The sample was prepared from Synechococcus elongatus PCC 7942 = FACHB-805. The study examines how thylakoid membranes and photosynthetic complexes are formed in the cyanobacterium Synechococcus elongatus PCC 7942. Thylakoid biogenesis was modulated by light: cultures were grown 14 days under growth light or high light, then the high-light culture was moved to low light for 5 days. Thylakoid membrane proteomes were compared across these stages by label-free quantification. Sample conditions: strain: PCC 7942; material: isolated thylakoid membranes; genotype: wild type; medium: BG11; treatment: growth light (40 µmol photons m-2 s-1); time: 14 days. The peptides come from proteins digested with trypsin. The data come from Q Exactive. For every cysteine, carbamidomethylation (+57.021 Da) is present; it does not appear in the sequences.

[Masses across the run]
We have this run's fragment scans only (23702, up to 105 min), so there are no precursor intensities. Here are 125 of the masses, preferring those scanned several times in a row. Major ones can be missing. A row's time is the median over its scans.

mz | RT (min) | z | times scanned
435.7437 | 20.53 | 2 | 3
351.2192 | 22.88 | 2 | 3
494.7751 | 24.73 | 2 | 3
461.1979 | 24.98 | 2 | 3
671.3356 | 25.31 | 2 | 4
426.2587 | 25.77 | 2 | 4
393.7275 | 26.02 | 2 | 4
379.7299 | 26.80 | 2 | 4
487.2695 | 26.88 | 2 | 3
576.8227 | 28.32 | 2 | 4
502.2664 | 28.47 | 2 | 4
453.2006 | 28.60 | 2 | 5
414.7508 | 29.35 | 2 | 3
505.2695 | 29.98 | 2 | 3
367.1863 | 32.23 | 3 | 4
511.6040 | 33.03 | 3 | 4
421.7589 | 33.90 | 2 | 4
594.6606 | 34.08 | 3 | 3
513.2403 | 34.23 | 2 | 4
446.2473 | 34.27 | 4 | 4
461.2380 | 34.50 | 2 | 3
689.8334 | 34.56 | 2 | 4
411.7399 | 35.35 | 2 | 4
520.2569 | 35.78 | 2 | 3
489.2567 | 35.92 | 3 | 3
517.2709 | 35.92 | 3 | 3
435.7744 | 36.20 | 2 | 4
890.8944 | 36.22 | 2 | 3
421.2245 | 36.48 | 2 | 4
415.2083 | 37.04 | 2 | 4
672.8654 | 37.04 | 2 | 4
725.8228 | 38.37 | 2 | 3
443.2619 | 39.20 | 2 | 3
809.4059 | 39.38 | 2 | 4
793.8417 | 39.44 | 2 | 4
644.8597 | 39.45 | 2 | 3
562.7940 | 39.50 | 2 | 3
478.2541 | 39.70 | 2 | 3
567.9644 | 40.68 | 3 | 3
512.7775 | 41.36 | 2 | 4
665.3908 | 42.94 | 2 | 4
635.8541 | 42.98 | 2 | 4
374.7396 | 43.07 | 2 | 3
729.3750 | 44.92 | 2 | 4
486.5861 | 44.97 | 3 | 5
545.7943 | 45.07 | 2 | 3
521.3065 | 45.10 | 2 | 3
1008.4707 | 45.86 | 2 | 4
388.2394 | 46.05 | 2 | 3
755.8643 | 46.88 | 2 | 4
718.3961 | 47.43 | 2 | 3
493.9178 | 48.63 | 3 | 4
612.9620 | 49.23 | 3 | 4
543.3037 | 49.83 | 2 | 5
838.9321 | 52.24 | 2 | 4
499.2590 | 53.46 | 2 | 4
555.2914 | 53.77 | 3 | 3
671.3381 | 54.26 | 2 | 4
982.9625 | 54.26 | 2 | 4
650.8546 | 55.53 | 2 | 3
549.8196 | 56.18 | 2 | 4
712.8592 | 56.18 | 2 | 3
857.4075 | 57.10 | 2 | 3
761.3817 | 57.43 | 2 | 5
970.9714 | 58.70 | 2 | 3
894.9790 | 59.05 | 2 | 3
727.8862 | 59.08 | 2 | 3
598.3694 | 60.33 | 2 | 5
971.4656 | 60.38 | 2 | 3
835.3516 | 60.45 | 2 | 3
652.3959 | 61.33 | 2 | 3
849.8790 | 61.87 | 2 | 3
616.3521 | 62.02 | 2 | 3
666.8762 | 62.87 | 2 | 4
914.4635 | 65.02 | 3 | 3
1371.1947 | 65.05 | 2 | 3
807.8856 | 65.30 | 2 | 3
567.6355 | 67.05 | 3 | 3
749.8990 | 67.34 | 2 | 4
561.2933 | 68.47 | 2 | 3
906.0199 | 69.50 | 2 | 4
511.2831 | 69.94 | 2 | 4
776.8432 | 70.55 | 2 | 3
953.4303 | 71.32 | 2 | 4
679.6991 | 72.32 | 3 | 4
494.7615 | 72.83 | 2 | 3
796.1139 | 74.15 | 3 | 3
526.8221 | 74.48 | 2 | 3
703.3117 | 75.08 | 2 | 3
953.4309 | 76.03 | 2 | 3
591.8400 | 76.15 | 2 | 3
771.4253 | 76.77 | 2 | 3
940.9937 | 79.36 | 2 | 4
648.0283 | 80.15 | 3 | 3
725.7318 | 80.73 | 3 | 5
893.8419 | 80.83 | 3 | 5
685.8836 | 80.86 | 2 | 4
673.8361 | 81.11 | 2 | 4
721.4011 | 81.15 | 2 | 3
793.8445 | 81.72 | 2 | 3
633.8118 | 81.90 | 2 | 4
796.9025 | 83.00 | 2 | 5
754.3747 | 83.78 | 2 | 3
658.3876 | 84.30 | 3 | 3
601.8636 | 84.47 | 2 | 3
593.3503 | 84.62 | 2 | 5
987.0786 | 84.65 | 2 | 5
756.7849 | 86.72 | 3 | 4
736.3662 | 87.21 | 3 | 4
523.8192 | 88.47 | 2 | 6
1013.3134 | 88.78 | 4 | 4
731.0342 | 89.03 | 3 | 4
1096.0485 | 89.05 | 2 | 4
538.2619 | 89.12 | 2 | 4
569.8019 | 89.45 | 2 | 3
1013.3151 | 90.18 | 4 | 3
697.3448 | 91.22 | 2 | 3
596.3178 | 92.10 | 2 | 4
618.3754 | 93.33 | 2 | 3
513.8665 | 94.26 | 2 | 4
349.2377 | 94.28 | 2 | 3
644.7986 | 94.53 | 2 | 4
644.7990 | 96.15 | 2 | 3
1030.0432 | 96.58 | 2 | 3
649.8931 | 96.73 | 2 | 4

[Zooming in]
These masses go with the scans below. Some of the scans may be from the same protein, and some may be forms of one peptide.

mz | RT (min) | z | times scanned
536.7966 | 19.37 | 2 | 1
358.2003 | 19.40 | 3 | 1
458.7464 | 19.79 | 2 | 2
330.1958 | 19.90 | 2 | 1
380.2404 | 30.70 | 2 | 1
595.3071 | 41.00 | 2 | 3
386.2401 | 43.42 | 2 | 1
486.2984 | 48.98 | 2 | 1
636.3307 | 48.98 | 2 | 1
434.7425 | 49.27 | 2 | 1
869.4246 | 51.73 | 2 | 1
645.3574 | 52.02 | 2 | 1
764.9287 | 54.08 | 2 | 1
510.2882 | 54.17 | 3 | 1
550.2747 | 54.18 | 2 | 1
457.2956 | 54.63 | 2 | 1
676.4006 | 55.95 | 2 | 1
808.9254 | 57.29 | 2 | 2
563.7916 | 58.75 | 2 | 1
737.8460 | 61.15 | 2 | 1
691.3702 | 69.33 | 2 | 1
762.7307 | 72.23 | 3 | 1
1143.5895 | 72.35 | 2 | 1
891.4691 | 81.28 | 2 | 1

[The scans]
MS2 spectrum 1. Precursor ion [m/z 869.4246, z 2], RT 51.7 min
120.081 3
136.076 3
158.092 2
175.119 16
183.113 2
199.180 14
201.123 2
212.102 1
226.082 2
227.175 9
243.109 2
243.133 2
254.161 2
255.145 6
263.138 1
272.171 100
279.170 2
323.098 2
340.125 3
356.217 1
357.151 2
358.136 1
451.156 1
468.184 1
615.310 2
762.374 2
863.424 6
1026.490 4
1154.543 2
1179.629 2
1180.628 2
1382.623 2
Peptide: LLENNQYTFEVDPR
Estimated probability: 0.99
Protein: Large ribosomal subunit protein uL23 (rplW, Q31L09)
Fragment matches: {"120.081": "Imm-F", "136.076": "Imm-Y", "158.092": "y1-NH3", "175.119": "y1", "199.180": "a2", "227.175": "b2", "243.109": "internal NQ", "243.133": "internal LE", "254.161": "y2-H2O", "255.145": "y2-NH3", "272.171": "y2", "340.125": "internal ENN-H2O", "356.217": "b3", "357.151": "internal NNQ", "358.136": "internal ENN", "615.310": "y5", "762.374": "y6", "863.424": "y7", "1026.490": "y8", "1154.543": "y9", "1382.623": "y11"}

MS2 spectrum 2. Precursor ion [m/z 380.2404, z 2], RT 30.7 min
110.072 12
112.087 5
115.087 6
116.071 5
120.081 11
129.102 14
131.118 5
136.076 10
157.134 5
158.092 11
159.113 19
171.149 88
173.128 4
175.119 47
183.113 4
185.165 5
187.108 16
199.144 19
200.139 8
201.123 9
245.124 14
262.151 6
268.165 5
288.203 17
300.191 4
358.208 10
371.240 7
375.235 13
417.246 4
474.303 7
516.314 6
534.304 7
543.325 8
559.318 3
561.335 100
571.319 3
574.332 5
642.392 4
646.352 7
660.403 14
Peptide: VVSVLSR
Estimated probability: 0.99
Protein: Uncharacterized protein SEN0022 (SEN0022, Q8GJL8)
Fragment matches: {"112.087": "Imm-R-NH3", "158.092": "y1-NH3", "159.113": "internal VS-CO", "171.149": "a2", "173.128": "internal LS-CO", "175.119": "y1", "183.113": "internal LS-H2O", "187.108": "internal VS", "199.144": "b2", "201.123": "internal LS", "245.124": "y2-NH3", "262.151": "y2", "268.165": "b3-H2O", "300.191": "internal SVL", "358.208": "y3-NH3", "375.235": "y3", "474.303": "y4", "543.325": "y5-H2O", "561.335": "y5", "642.392": "y6-H2O", "660.403": "y6"}

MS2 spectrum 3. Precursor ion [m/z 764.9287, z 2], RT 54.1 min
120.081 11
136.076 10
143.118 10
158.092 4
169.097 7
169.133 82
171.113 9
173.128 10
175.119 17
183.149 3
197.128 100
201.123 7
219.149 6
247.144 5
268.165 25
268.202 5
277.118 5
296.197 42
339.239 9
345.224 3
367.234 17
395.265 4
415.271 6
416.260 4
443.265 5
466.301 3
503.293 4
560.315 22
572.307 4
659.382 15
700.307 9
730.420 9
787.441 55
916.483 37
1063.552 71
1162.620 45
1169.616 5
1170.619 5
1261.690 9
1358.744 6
Peptide: VAPVVFEGAVGSAGLR
Estimated probability: 0.99
Protein: Uncharacterized protein SEN0022 (SEN0022, Q8GJL8)
Fragment matches: {"120.081": "Imm-F", "143.118": "a2", "158.092": "y1-NH3", "169.097": "internal AP", "169.133": "internal PV-CO", "171.113": "b2", "175.119": "y1", "197.128": "internal PV", "219.149": "internal VF-CO", "247.144": "internal VF", "268.165": "b3", "277.118": "internal FE", "296.197": "internal PVV", "339.239": "a4", "345.224": "y3", "367.234": "b4", "416.260": "y4", "443.265": "internal PVVF", "466.301": "b5", "503.293": "y5", "560.315": "y6", "572.307": "internal PVVFE", "659.382": "y7", "730.420": "y8", "787.441": "y9", "916.483": "y10", "1063.552": "y11", "1162.620": "y12", "1261.690": "y13", "1358.744": "y14"}

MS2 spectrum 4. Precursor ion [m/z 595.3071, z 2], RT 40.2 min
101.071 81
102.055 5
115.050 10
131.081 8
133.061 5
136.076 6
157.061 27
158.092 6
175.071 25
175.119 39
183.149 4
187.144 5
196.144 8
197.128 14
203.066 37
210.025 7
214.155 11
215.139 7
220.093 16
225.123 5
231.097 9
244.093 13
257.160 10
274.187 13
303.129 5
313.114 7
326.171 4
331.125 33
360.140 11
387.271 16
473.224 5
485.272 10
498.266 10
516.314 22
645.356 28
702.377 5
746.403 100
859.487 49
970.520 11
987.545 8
Peptide: SDQLTEEIVR
Estimated probability: 0.99
Protein: ORF 3 (Synpcc7942_1429, Q57311)
Fragment matches: {"101.071": "Imm-Q", "102.055": "Imm-E", "158.092": "y1-NH3", "175.071": "a2", "175.119": "y1", "187.144": "internal LT-CO", "197.128": "internal LT-H2O", "203.066": "b2", "215.139": "internal LT", "231.097": "internal TE", "244.093": "internal DQ", "257.160": "y2-NH3", "274.187": "y2", "303.129": "a3", "313.114": "b3-H2O", "331.125": "b3", "360.140": "internal TEE", "387.271": "y3", "473.224": "internal LTEE", "485.272": "y8-H2O²⁺", "516.314": "y4", "645.356": "y5", "746.403": "y6", "859.487": "y7", "970.520": "y8-NH3", "987.545": "y8"}

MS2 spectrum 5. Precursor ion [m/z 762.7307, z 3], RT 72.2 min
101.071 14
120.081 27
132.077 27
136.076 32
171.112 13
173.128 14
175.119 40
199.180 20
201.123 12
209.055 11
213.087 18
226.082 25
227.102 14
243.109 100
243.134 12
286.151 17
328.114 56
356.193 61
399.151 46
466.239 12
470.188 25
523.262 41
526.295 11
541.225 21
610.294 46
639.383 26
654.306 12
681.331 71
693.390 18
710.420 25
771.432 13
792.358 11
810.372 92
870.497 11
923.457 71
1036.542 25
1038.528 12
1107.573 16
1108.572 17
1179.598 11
Peptide: NQLLGLAPDDAAALLEASGYQR
Estimated probability: 0.99
Protein: Uncharacterized protein SEN0022 (SEN0022, Q8GJL8)
Fragment matches: {"101.071": "Imm-Q", "136.076": "Imm-Y", "171.112": "internal LG", "175.119": "y1", "213.087": "internal PD", "226.082": "b2-NH3", "243.109": "b2", "243.134": "internal LE", "286.151": "y2-NH3", "328.114": "internal PDD", "356.193": "b3", "399.151": "internal APDD", "466.239": "y3", "470.188": "internal PDDAA", "523.262": "y4", "526.295": "b5", "541.225": "internal PDDAAA", "610.294": "y5", "639.383": "b6", "681.331": "y6", "693.390": "b7-NH3", "710.420": "b7", "792.358": "y7-H2O", "810.372": "y7", "923.457": "y8", "1036.542": "y9", "1107.573": "y10", "1108.572": "b11", "1179.598": "b12"}

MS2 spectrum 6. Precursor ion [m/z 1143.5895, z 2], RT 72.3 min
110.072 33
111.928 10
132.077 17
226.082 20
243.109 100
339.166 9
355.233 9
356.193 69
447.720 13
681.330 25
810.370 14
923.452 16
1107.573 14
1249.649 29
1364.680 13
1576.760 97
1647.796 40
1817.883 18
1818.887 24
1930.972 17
The same neutral mass as scan 5, at another charge and at about the same time. Recurring here: scan 5's b2, b3, y6, y7, y8 and y10.
Peptide: NQLLGLAPDDAAALLEASGYQR
Estimated probability: 0.99
Protein: Uncharacterized protein SEN0022 (SEN0022, Q8GJL8)
Fragment matches: {"226.082": "b2-NH3", "243.109": "b2", "339.166": "b3-NH3", "355.233": "internal QLL", "356.193": "b3", "681.330": "y6", "810.370": "y7", "923.452": "y8", "1107.573": "y10", "1249.649": "y12", "1364.680": "y13", "1576.760": "y15", "1647.796": "y16", "1817.883": "y18", "1818.887": "y18 isotope", "1930.972": "y19"}

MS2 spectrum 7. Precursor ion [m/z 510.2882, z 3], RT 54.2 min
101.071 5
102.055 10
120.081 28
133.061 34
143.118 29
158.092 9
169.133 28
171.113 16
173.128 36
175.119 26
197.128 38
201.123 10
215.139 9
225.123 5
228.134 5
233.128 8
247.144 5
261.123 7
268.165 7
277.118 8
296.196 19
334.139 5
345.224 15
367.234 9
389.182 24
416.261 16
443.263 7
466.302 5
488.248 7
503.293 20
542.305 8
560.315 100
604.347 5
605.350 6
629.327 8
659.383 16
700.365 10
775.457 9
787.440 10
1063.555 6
Same neutral mass as scan 3, at another charge and at about the same time. The peaks in common include that scan's y1, y3, y4, y5, y6, y7, y9 and y11.
Peptide: VAPVVFEGAVGSAGLR
Estimated probability: 0.99
Protein: Uncharacterized protein SEN0022 (SEN0022, Q8GJL8)
Fragment matches: {"102.055": "Imm-E", "120.081": "Imm-F", "143.118": "a2", "158.092": "y1-NH3", "169.133": "internal PV-CO", "171.113": "b2", "175.119": "y1", "197.128": "internal PV", "228.134": "internal GAV", "247.144": "internal VF", "268.165": "b3", "277.118": "internal FE", "296.196": "internal PVV", "334.139": "internal FEG", "345.224": "y3", "367.234": "b4", "416.261": "y4", "443.263": "internal PVVF", "466.302": "b5", "503.293": "y5", "542.305": "y6-H2O", "560.315": "y6", "629.327": "internal PVVFEG", "659.383": "y7", "787.440": "y9", "1063.555": "y11"}

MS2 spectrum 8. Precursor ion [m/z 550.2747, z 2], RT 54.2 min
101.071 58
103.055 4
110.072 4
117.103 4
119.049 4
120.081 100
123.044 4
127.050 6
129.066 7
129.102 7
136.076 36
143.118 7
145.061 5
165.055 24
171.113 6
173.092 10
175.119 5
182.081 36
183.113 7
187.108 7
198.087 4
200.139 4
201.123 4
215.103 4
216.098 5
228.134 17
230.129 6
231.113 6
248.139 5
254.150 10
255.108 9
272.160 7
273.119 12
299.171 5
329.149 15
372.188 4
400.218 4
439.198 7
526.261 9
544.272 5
Peptide: GSQVTAVQFY
Estimated probability: 0.95
Protein: Uncharacterized protein SEN0022 (SEN0022, Q8GJL8)
Fragment matches: {"101.071": "Imm-Q", "120.081": "Imm-F", "127.050": "b2-H2O", "136.076": "Imm-Y", "143.118": "internal AV-CO", "145.061": "b2", "171.113": "internal AV", "173.092": "internal TA", "182.081": "y1", "183.113": "internal VT-H2O", "198.087": "internal SQ-H2O", "200.139": "internal QV-CO", "201.123": "internal VT", "216.098": "internal SQ", "228.134": "internal QV", "254.150": "internal VTA-H2O", "255.108": "b3-H2O", "272.160": "internal VTA", "273.119": "b3", "299.171": "internal AVQ", "329.149": "y2", "372.188": "b4", "400.218": "internal QVTA", "439.198": "y3-H2O", "526.261": "b6-H2O", "544.272": "b6"}

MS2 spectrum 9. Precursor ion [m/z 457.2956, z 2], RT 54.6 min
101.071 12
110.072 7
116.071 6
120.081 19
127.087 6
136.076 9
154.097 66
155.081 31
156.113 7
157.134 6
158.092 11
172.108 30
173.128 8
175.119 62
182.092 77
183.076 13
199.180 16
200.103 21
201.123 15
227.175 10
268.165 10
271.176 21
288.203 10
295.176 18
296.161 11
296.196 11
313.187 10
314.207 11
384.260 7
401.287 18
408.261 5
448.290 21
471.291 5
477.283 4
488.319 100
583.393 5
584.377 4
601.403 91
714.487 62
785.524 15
Peptide: AQLIVTLR
Estimated probability: 0.75
Fragment matches: {"101.071": "Imm-Q", "158.092": "y1-NH3", "172.108": "a2", "173.128": "internal VT-CO", "175.119": "y1", "182.092": "b2-H2O", "183.076": "b2-NH3", "199.180": "internal LI-CO", "200.103": "b2", "201.123": "internal VT", "227.175": "internal LI", "271.176": "y2-NH3", "288.203": "y2", "295.176": "b3-H2O", "296.161": "b3-NH3", "296.196": "internal IVT-H2O", "313.187": "b3", "314.207": "internal IVT", "408.261": "b4-H2O", "448.290": "precursor-H2O²⁺", "471.291": "y4-NH3", "488.319": "y4", "583.393": "y5-H2O", "584.377": "y5-NH3", "601.403": "y5", "714.487": "y6"}

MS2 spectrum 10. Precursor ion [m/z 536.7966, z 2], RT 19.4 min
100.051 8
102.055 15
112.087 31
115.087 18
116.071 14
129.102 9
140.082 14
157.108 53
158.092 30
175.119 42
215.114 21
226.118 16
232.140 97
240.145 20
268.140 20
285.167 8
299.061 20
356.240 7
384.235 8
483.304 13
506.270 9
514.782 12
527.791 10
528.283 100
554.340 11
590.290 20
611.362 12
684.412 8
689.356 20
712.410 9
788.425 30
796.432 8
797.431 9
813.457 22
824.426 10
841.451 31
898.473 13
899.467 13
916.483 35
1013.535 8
Peptide: RQVVAGTEGR
Estimated probability: 0.99
Protein: Uncharacterized protein SEN0022 (SEN0022, Q8GJL8)
Fragment matches: {"102.055": "Imm-E", "112.087": "Imm-R-NH3", "157.108": "y1-H2O", "158.092": "y1-NH3", "175.119": "y1", "215.114": "y2-NH3", "232.140": "y2", "268.140": "b2-NH3", "285.167": "b2", "356.240": "a3", "384.235": "b3", "483.304": "b4", "527.791": "precursor-H2O²⁺", "528.283": "precursor-NH3²⁺", "554.340": "b5", "590.290": "y6", "611.362": "b6", "684.412": "a7", "689.356": "y7", "712.410": "b7", "788.425": "y8", "813.457": "a8", "824.426": "b8-NH3", "841.451": "b8", "898.473": "b9", "916.483": "y9"}

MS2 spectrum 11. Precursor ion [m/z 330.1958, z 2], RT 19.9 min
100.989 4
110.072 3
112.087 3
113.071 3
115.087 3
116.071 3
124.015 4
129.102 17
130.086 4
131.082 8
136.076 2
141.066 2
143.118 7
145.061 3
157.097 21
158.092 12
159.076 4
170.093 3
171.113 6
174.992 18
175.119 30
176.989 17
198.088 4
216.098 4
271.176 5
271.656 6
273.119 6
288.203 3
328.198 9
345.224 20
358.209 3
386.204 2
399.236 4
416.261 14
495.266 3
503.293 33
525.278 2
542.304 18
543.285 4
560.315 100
Relative to scan 7, the neutral mass is about 869.47 Da lighter. Recurring here: that scan's y1, y3, y4, y5 and y6.
Peptide: VGSAGLR
Estimated probability: 0.99
Protein: Uncharacterized protein SEN0022 (SEN0022, Q8GJL8)
Fragment matches: {"112.087": "Imm-R-NH3", "129.102": "a2", "131.082": "internal SA-CO", "141.066": "internal SA-H2O", "143.118": "internal GL-CO", "145.061": "internal GS", "157.097": "b2", "158.092": "y1-NH3", "159.076": "internal SA", "171.113": "internal GL", "175.119": "y1", "198.088": "internal GSA-H2O", "216.098": "internal GSA", "271.176": "y2-NH3", "271.656": "y6-H2O²⁺", "273.119": "internal GSAG", "288.203": "y2", "328.198": "y3-NH3", "345.224": "y3", "399.236": "y4-NH3", "416.261": "y4", "503.293": "y5", "542.304": "y6-H2O", "543.285": "y6-NH3", "560.315": "y6"}

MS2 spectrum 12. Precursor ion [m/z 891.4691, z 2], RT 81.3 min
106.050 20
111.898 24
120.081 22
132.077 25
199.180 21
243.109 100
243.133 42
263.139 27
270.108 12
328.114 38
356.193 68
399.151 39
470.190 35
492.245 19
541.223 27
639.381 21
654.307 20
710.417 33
Against scan 5, the neutral mass is about 504.25 Da lighter. The peaks in common include that scan's b2, b3, b6 and b7. Moved by the same mass: scan 5's y5 to 106.050 (y1 here).
Peptide: NQLLGLAPDDAAALLEAS
Estimated probability: 0.85
Protein: Uncharacterized protein SEN0022 (SEN0022, Q8GJL8)
Fragment matches: {"106.050": "y1", "243.109": "b2", "243.133": "internal LE", "328.114": "internal PDD", "356.193": "b3", "399.151": "internal APDD", "470.190": "internal PDDAA", "541.223": "internal PDDAAA", "639.381": "b6", "710.417": "b7"}

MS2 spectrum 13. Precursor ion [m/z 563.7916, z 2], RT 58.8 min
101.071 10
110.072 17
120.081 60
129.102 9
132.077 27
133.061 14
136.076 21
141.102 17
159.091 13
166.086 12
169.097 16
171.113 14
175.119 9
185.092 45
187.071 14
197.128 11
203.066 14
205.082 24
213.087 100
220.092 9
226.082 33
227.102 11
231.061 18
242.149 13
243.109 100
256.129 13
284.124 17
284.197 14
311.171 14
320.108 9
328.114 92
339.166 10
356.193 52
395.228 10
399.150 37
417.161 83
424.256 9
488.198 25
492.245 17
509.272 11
Against scan 6, the neutral mass is about 1159.60 Da lighter. The peaks in common include scan 6's b2 and b3. Moved by the same mass: that scan's y13 to 205.082 (y2 here), y15 to 417.161 (y4 here), y16 to 488.198 (y5 here).
Peptide: NQLLGLAPDDA
Estimated probability: 0.99
Protein: Uncharacterized protein SEN0022 (SEN0022, Q8GJL8)
Fragment matches: {"101.071": "Imm-Q", "187.071": "y2-H2O", "205.082": "y2", "226.082": "b2-NH3", "242.149": "internal GLA", "243.109": "b2", "284.124": "internal APD", "284.197": "internal LLG", "320.108": "y3", "328.114": "internal PDD", "339.166": "b3-NH3", "356.193": "b3", "399.150": "y4-H2O", "417.161": "y4", "488.198": "y5", "509.272": "b5-NH3"}

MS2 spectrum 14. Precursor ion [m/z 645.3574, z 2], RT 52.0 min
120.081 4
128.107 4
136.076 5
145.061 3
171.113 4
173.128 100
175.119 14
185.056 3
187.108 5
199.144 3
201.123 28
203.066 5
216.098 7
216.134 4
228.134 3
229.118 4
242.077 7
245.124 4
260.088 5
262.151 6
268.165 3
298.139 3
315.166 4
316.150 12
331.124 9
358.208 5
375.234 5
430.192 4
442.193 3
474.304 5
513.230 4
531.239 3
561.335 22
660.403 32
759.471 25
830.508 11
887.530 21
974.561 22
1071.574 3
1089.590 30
Relative to scan 2, the neutral mass is about 530.23 Da heavier. Recurring here: scan 2's y1, y2, y3, y4, y5 and y6.
Peptide: SLDSGAVVSVLSR
Estimated probability: 0.99
Protein: Uncharacterized protein SEN0022 (SEN0022, Q8GJL8)
Fragment matches: {"145.061": "internal SG", "171.113": "internal AV", "173.128": "a2", "175.119": "y1", "185.056": "internal DS-H2O", "187.108": "internal VS", "199.144": "internal VV", "201.123": "b2", "203.066": "internal DS", "216.098": "internal SGA", "228.134": "internal GAV", "229.118": "internal LD", "242.077": "internal DSG-H2O", "245.124": "y2-NH3", "260.088": "internal DSG", "262.151": "y2", "298.139": "b3-H2O", "315.166": "internal SGAV", "316.150": "b3", "331.124": "internal DSGA", "358.208": "y3-NH3", "375.234": "y3", "442.193": "b5-H2O", "474.304": "y4", "513.230": "b6-H2O", "531.239": "b6", "561.335": "y5", "660.403": "y6", "759.471": "y7", "830.508": "y8", "887.530": "y9", "974.561": "y10", "1071.574": "y11-H2O", "1089.590": "y11"}

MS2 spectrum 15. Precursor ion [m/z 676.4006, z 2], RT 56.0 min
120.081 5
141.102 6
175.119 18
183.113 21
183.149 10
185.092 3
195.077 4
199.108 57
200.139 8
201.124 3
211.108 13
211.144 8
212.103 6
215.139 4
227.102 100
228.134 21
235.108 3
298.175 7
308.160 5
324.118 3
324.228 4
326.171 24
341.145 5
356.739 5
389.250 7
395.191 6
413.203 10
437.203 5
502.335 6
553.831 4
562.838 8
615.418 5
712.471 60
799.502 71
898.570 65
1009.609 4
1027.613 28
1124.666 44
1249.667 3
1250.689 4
Peptide: INPEVSPLLTIR
Estimated probability: 0.99
Protein: Uncharacterized protein SEN0022 (SEN0022, Q8GJL8)
Fragment matches: {"175.119": "y1", "183.149": "internal PL-CO", "185.092": "internal SP", "199.108": "internal PE-CO", "200.139": "a2", "211.108": "b2-NH3", "211.144": "internal PL", "212.103": "internal NP", "215.139": "internal LT", "227.102": "internal PE", "228.134": "b2", "298.175": "internal SPL", "308.160": "b3-NH3", "324.228": "internal PLL", "326.171": "internal PEV", "341.145": "internal NPE", "356.739": "y6²⁺", "389.250": "y3", "413.203": "internal PEVS", "437.203": "b4-NH3", "502.335": "y4", "553.831": "y10-H2O²⁺", "562.838": "y10²⁺", "615.418": "y5", "712.471": "y6", "799.502": "y7", "898.570": "y8", "1009.609": "y9-H2O", "1027.613": "y9", "1124.666": "y10"}

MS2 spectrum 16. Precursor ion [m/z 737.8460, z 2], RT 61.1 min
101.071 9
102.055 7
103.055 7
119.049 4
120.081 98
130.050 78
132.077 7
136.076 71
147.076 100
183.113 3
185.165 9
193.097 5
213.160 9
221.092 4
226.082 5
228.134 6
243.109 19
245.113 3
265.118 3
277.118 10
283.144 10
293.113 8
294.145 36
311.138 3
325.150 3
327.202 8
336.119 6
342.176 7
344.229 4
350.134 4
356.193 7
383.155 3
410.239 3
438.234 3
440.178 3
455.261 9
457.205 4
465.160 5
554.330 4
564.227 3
Peptide: VLNQVDGYEYFQ
Estimated probability: 0.99
Protein: Uncharacterized protein SEN0022 (SEN0022, Q8GJL8)
Fragment matches: {"101.071": "Imm-Q", "102.055": "Imm-E", "120.081": "Imm-F", "130.050": "y1-NH3", "136.076": "Imm-Y", "147.076": "y1", "185.165": "a2", "193.097": "internal GY-CO", "213.160": "b2", "221.092": "internal GY", "228.134": "internal LN", "243.109": "internal NQ", "265.118": "internal YE-CO", "277.118": "y2-NH3", "283.144": "internal YF-CO", "293.113": "internal YE", "294.145": "y2", "311.138": "internal YF", "327.202": "b3", "336.119": "internal DGY", "342.176": "internal NQV", "350.134": "internal GYE", "356.193": "internal LNQ", "438.234": "b4-NH3", "440.178": "y3-NH3", "455.261": "b4", "457.205": "y3", "465.160": "internal DGYE", "554.330": "b5"}

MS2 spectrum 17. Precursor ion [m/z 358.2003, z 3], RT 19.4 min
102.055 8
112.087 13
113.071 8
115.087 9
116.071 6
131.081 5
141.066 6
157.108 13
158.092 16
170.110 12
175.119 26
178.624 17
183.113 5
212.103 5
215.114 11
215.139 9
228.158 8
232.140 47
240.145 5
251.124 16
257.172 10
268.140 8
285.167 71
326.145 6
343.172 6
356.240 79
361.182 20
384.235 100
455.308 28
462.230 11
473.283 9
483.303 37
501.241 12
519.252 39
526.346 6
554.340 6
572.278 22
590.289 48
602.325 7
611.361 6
The same neutral mass as scan 10, at another charge and at about the same time. Shared peaks include scan 10's b2, b3, b4, b5, b6, y1, y2 and y6.
Peptide: RQVVAGTEGR
Estimated probability: 0.99
Protein: Uncharacterized protein SEN0022 (SEN0022, Q8GJL8)
Fragment matches: {"102.055": "Imm-E", "112.087": "Imm-R-NH3", "157.108": "y1-H2O", "158.092": "y1-NH3", "175.119": "y1", "215.114": "y2-NH3", "232.140": "y2", "251.124": "y5-H2O²⁺", "257.172": "a2", "268.140": "b2-NH3", "285.167": "b2", "343.172": "y3-H2O", "356.240": "a3", "361.182": "y3", "384.235": "b3", "455.308": "a4", "462.230": "y4", "483.303": "b4", "501.241": "y5-H2O", "519.252": "y5", "526.346": "a5", "554.340": "b5", "572.278": "y6-H2O", "590.289": "y6", "611.361": "b6"}

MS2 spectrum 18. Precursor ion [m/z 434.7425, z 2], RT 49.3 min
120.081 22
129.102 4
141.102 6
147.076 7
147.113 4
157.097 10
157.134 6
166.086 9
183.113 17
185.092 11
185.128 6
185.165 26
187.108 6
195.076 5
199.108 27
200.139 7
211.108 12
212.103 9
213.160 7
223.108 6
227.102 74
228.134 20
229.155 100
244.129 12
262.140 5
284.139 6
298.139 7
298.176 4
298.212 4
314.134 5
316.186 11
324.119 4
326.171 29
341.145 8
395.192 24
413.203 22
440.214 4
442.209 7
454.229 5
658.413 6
Relative to scan 15, the neutral mass is about 483.32 Da lighter. The peaks in common include scan 15's b2. Moved by the same mass: scan 15's y6 to 229.155 (y2 here), y7 to 316.186 (y3 here).
Peptide: INPEVSPL
Estimated probability: 0.98
Protein: Uncharacterized protein SEN0022 (SEN0022, Q8GJL8)
Fragment matches: {"200.139": "a2", "211.108": "b2-NH3", "228.134": "b2", "229.155": "y2", "298.176": "y3-H2O", "316.186": "y3", "326.171": "internal PEV", "341.145": "internal NPE", "413.203": "internal PEVS", "440.214": "internal NPEV", "454.229": "b4"}

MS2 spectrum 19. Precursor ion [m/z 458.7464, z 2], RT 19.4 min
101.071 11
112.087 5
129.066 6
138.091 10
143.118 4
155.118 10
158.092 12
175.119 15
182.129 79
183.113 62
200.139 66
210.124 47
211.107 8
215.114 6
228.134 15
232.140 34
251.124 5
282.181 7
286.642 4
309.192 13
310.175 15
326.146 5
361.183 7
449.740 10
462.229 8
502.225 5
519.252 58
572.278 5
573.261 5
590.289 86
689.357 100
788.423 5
Relative to scan 10, this peptide measures about 156.10 Da lighter. The peaks in common include that scan's y1, y2, y6, y7 and y8. Moved by the same mass: that scan's b3 to 228.134 (b2 here).
Peptide: QVVAGTEGR
Estimated probability: 0.99
Protein: Uncharacterized protein SEN0022 (SEN0022, Q8GJL8)
Fragment matches: {"101.071": "a1", "112.087": "Imm-R-NH3", "129.066": "internal AG", "158.092": "y1-NH3", "175.119": "y1", "200.139": "a2", "210.124": "b2-H2O", "211.107": "b2-NH3", "215.114": "y2-NH3", "228.134": "b2", "232.140": "y2", "251.124": "y5-H2O²⁺", "286.642": "y6-H2O²⁺", "309.192": "b3-H2O", "310.175": "b3-NH3", "361.183": "y3", "449.740": "precursor-H2O²⁺", "462.229": "y4", "502.225": "y5-NH3", "519.252": "y5", "572.278": "y6-H2O", "573.261": "y6-NH3", "590.289": "y6", "689.357": "y7", "788.423": "y8"}

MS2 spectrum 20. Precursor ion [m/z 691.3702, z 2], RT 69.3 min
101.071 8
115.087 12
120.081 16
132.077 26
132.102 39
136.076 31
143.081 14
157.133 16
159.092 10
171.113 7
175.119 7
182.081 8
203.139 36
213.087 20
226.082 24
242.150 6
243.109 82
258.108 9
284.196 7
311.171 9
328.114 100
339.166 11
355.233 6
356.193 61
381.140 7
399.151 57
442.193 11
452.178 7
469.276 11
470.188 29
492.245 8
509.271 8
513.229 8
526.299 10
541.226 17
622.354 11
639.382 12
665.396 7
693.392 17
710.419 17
Against scan 12, the neutral mass is about 400.20 Da lighter. Shared peaks include that scan's b2, b3, b6 and b7.
Peptide: NQLLGLAPDDAAAL
Estimated probability: 0.99
Protein: Uncharacterized protein SEN0022 (SEN0022, Q8GJL8)
Fragment matches: {"101.071": "Imm-Q", "115.087": "internal AA-CO", "132.102": "y1", "143.081": "internal AA", "171.113": "internal LG", "203.139": "y2", "213.087": "internal PD", "226.082": "b2-NH3", "242.150": "internal QL", "243.109": "b2", "258.108": "internal DAA", "284.196": "internal LLG", "328.114": "internal PDD", "339.166": "b3-NH3", "355.233": "internal QLL", "356.193": "b3", "399.151": "internal APDD", "469.276": "b4", "470.188": "internal PDDAA", "509.271": "b5-NH3", "526.299": "b5", "541.226": "internal PDDAAA", "622.354": "b6-NH3", "639.382": "b6", "693.392": "b7-NH3", "710.419": "b7"}

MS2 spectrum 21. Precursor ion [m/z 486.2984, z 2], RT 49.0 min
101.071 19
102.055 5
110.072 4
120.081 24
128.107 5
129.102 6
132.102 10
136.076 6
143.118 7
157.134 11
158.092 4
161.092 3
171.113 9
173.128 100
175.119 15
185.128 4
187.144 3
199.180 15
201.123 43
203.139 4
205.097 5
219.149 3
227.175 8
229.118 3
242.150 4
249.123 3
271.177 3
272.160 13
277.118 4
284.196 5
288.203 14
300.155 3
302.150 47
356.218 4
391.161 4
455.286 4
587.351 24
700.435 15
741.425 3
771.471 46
Peptide: TVALGLELR
Estimated probability: 0.99
Protein: ORF 3 (Synpcc7942_1429, Q57311)
Fragment matches: {"102.055": "Imm-E", "143.118": "internal VA-CO", "157.134": "internal AL-CO", "158.092": "y1-NH3", "171.113": "internal VA", "173.128": "a2", "175.119": "y1", "185.128": "internal AL", "201.123": "b2", "242.150": "internal ALG", "271.177": "y2-NH3", "272.160": "b3", "284.196": "internal VAL", "288.203": "y2", "300.155": "internal GLE", "356.218": "internal LEL", "587.351": "y5", "700.435": "y6", "771.471": "y7"}

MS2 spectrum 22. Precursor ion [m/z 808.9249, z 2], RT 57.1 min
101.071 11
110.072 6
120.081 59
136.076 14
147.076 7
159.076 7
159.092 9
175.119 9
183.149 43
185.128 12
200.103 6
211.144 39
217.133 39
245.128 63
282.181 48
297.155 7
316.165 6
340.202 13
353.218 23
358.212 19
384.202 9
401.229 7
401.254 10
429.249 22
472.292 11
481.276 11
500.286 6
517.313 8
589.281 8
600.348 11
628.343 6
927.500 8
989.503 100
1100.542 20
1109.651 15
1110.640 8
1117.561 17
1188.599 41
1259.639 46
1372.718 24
Peptide: FPLAAQPFRPVESGT
Estimated probability: 0.90
Protein: ORF 3 (Synpcc7942_1429, Q57311)
Fragment matches: {"101.071": "Imm-Q", "120.081": "Imm-F", "159.076": "y2-H2O", "183.149": "internal PL-CO", "185.128": "internal LA", "200.103": "internal AQ", "211.144": "internal PL", "217.133": "a2", "245.128": "b2", "282.181": "internal PLA", "297.155": "internal AQP", "340.202": "b3-H2O", "353.218": "internal PLAA", "358.212": "b3", "401.229": "internal PFR", "401.254": "a4", "429.249": "b4", "472.292": "a5", "481.276": "internal PLAAQ", "500.286": "b5", "589.281": "y6", "600.348": "a6", "628.343": "b6", "989.503": "y9", "1100.542": "y10-NH3", "1117.561": "y10", "1188.599": "y11", "1259.639": "y12", "1372.718": "y13"}

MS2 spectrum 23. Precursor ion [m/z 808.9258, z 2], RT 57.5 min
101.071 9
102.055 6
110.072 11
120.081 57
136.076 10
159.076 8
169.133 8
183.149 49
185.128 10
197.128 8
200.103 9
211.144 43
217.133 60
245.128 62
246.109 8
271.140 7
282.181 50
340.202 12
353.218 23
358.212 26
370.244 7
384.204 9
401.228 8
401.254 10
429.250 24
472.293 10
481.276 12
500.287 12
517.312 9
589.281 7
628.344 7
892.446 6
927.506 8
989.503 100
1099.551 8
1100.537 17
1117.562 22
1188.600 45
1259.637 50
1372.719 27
Same precursor as scan 22 and at about the same time. The peaks in common include scan 22's b5, b6, y6, y9, y10, y11, y12 and y13.
Peptide: FPLAAQPFRPVESGT
Estimated probability: 0.99
Protein: ORF 3 (Synpcc7942_1429, Q57311)
Fragment matches: {"101.071": "Imm-Q", "102.055": "y1-H2O", "120.081": "Imm-F", "159.076": "y2-H2O", "169.133": "internal PV-CO", "183.149": "internal PL-CO", "185.128": "internal LA", "197.128": "internal PV", "200.103": "internal AQ", "211.144": "internal PL", "217.133": "a2", "245.128": "b2", "246.109": "y3-H2O", "271.140": "internal AAQ", "282.181": "internal PLA", "340.202": "b3-H2O", "353.218": "internal PLAA", "358.212": "b3", "401.228": "internal PFR", "401.254": "a4", "429.250": "b4", "472.293": "a5", "481.276": "internal PLAAQ", "500.287": "b5", "589.281": "y6", "628.344": "b6", "892.446": "y8", "989.503": "y9", "1099.551": "y10-H2O", "1100.537": "y10-NH3", "1117.562": "y10", "1188.600": "y11", "1259.637": "y12", "1372.719": "y13"}

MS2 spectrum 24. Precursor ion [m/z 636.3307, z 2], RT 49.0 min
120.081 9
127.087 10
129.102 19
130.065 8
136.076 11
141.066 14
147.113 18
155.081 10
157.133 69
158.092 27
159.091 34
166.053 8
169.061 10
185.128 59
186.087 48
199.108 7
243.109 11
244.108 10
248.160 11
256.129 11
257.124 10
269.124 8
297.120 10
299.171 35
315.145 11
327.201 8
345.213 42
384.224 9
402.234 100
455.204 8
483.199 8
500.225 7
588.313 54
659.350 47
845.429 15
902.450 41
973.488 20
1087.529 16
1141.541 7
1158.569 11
Peptide: IANAGWAWGPTK
Estimated probability: 0.99
Protein: Uncharacterized protein SEN0022 (SEN0022, Q8GJL8)
Fragment matches: {"127.087": "internal GP-CO", "129.102": "y1-H2O", "147.113": "y1", "155.081": "internal GP", "157.133": "a2", "158.092": "internal AN-CO", "159.091": "Imm-W", "185.128": "b2", "186.087": "internal AN", "199.108": "internal PT", "243.109": "internal NAG", "244.108": "internal GW", "248.160": "y2", "256.129": "internal GPT", "257.124": "internal ANA", "299.171": "b3", "315.145": "internal AGW", "327.201": "y3-H2O", "345.213": "y3", "384.224": "y4-H2O", "402.234": "y4", "588.313": "y5", "659.350": "y6", "845.429": "y7", "902.450": "y8", "973.488": "y9", "1087.529": "y10", "1141.541": "y11-NH3", "1158.569": "y11"}

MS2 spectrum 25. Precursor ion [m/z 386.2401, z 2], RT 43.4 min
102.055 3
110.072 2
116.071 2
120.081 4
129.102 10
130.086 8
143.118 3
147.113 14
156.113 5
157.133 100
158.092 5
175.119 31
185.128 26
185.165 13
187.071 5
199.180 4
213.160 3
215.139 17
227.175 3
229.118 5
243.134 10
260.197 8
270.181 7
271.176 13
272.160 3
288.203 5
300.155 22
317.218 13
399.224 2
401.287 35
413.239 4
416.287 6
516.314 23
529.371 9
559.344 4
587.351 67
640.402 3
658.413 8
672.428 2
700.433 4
Peptide: ALADIIR
Estimated probability: 0.99
Protein: Large ribosomal subunit protein uL23 (rplW, Q31L09)
Fragment matches: {"157.133": "a2", "158.092": "y1-NH3", "175.119": "y1", "185.128": "b2", "187.071": "internal AD", "199.180": "internal II-CO", "227.175": "internal II", "229.118": "internal DI", "271.176": "y2-NH3", "288.203": "y2", "300.155": "internal LAD", "401.287": "y3", "413.239": "internal LADI", "516.314": "y4", "587.351": "y5", "700.433": "y6"}

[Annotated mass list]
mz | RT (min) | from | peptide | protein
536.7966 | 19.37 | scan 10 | RQVVAGTEGR | Uncharacterized protein SEN0022 (Q8GJL8)
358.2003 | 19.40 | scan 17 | RQVVAGTEGR | Uncharacterized protein SEN0022 (Q8GJL8)
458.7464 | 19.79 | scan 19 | QVVAGTEGR | Uncharacterized protein SEN0022 (Q8GJL8)
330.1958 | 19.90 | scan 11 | VGSAGLR | Uncharacterized protein SEN0022 (Q8GJL8)
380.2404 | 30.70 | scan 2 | VVSVLSR | Uncharacterized protein SEN0022 (Q8GJL8)
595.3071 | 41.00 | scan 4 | SDQLTEEIVR | ORF 3 (Q57311)
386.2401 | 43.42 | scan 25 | ALADIIR | rplW
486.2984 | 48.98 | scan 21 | TVALGLELR | ORF 3 (Q57311)
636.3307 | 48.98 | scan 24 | IANAGWAWGPTK | Uncharacterized protein SEN0022 (Q8GJL8)
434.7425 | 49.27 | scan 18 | INPEVSPL | Uncharacterized protein SEN0022 (Q8GJL8)
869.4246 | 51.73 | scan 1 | LLENNQYTFEVDPR | rplW
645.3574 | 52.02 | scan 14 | SLDSGAVVSVLSR | Uncharacterized protein SEN0022 (Q8GJL8)
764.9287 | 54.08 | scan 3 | VAPVVFEGAVGSAGLR | Uncharacterized protein SEN0022 (Q8GJL8)
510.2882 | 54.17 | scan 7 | VAPVVFEGAVGSAGLR | Uncharacterized protein SEN0022 (Q8GJL8)
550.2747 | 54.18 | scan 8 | GSQVTAVQFY | Uncharacterized protein SEN0022 (Q8GJL8)
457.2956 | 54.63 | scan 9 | AQLIVTLR (uncertain) | -
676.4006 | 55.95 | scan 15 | INPEVSPLLTIR | Uncharacterized protein SEN0022 (Q8GJL8)
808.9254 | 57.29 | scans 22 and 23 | FPLAAQPFRPVESGT | ORF 3 (Q57311)
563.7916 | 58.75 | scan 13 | NQLLGLAPDDA | Uncharacterized protein SEN0022 (Q8GJL8)
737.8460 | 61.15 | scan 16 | VLNQVDGYEYFQ | Uncharacterized protein SEN0022 (Q8GJL8)
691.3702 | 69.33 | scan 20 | NQLLGLAPDDAAAL | Uncharacterized protein SEN0022 (Q8GJL8)
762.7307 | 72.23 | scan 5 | NQLLGLAPDDAAALLEASGYQR | Uncharacterized protein SEN0022 (Q8GJL8)
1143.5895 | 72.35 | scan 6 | NQLLGLAPDDAAALLEASGYQR | Uncharacterized protein SEN0022 (Q8GJL8)
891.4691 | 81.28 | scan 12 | NQLLGLAPDDAAALLEAS | Uncharacterized protein SEN0022 (Q8GJL8)

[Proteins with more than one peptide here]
- Scans 1 and 25: 2 peptides of Large ribosomal subunit protein uL23 (rplW, Q31L09). These scans cover residues 8-14 and 25-38 of its 100 residues.
- Scans 2, 3, 5, 6, 7, 8, 10, 11, 12, 13, 14, 15, 16, 17, 18, 19, 20 and 24: 15 peptides of Uncharacterized protein SEN0022 (SEN0022, Q8GJL8). These scans cover residues 69-109, 130-141, 150-181 and 188-209 of its 209 residues.
- Scans 4, 21, 22 and 23: 3 peptides of ORF 3 (Synpcc7942_1429, Q57311). These scans cover residues 2-10 and 36-60 of its 136 residues.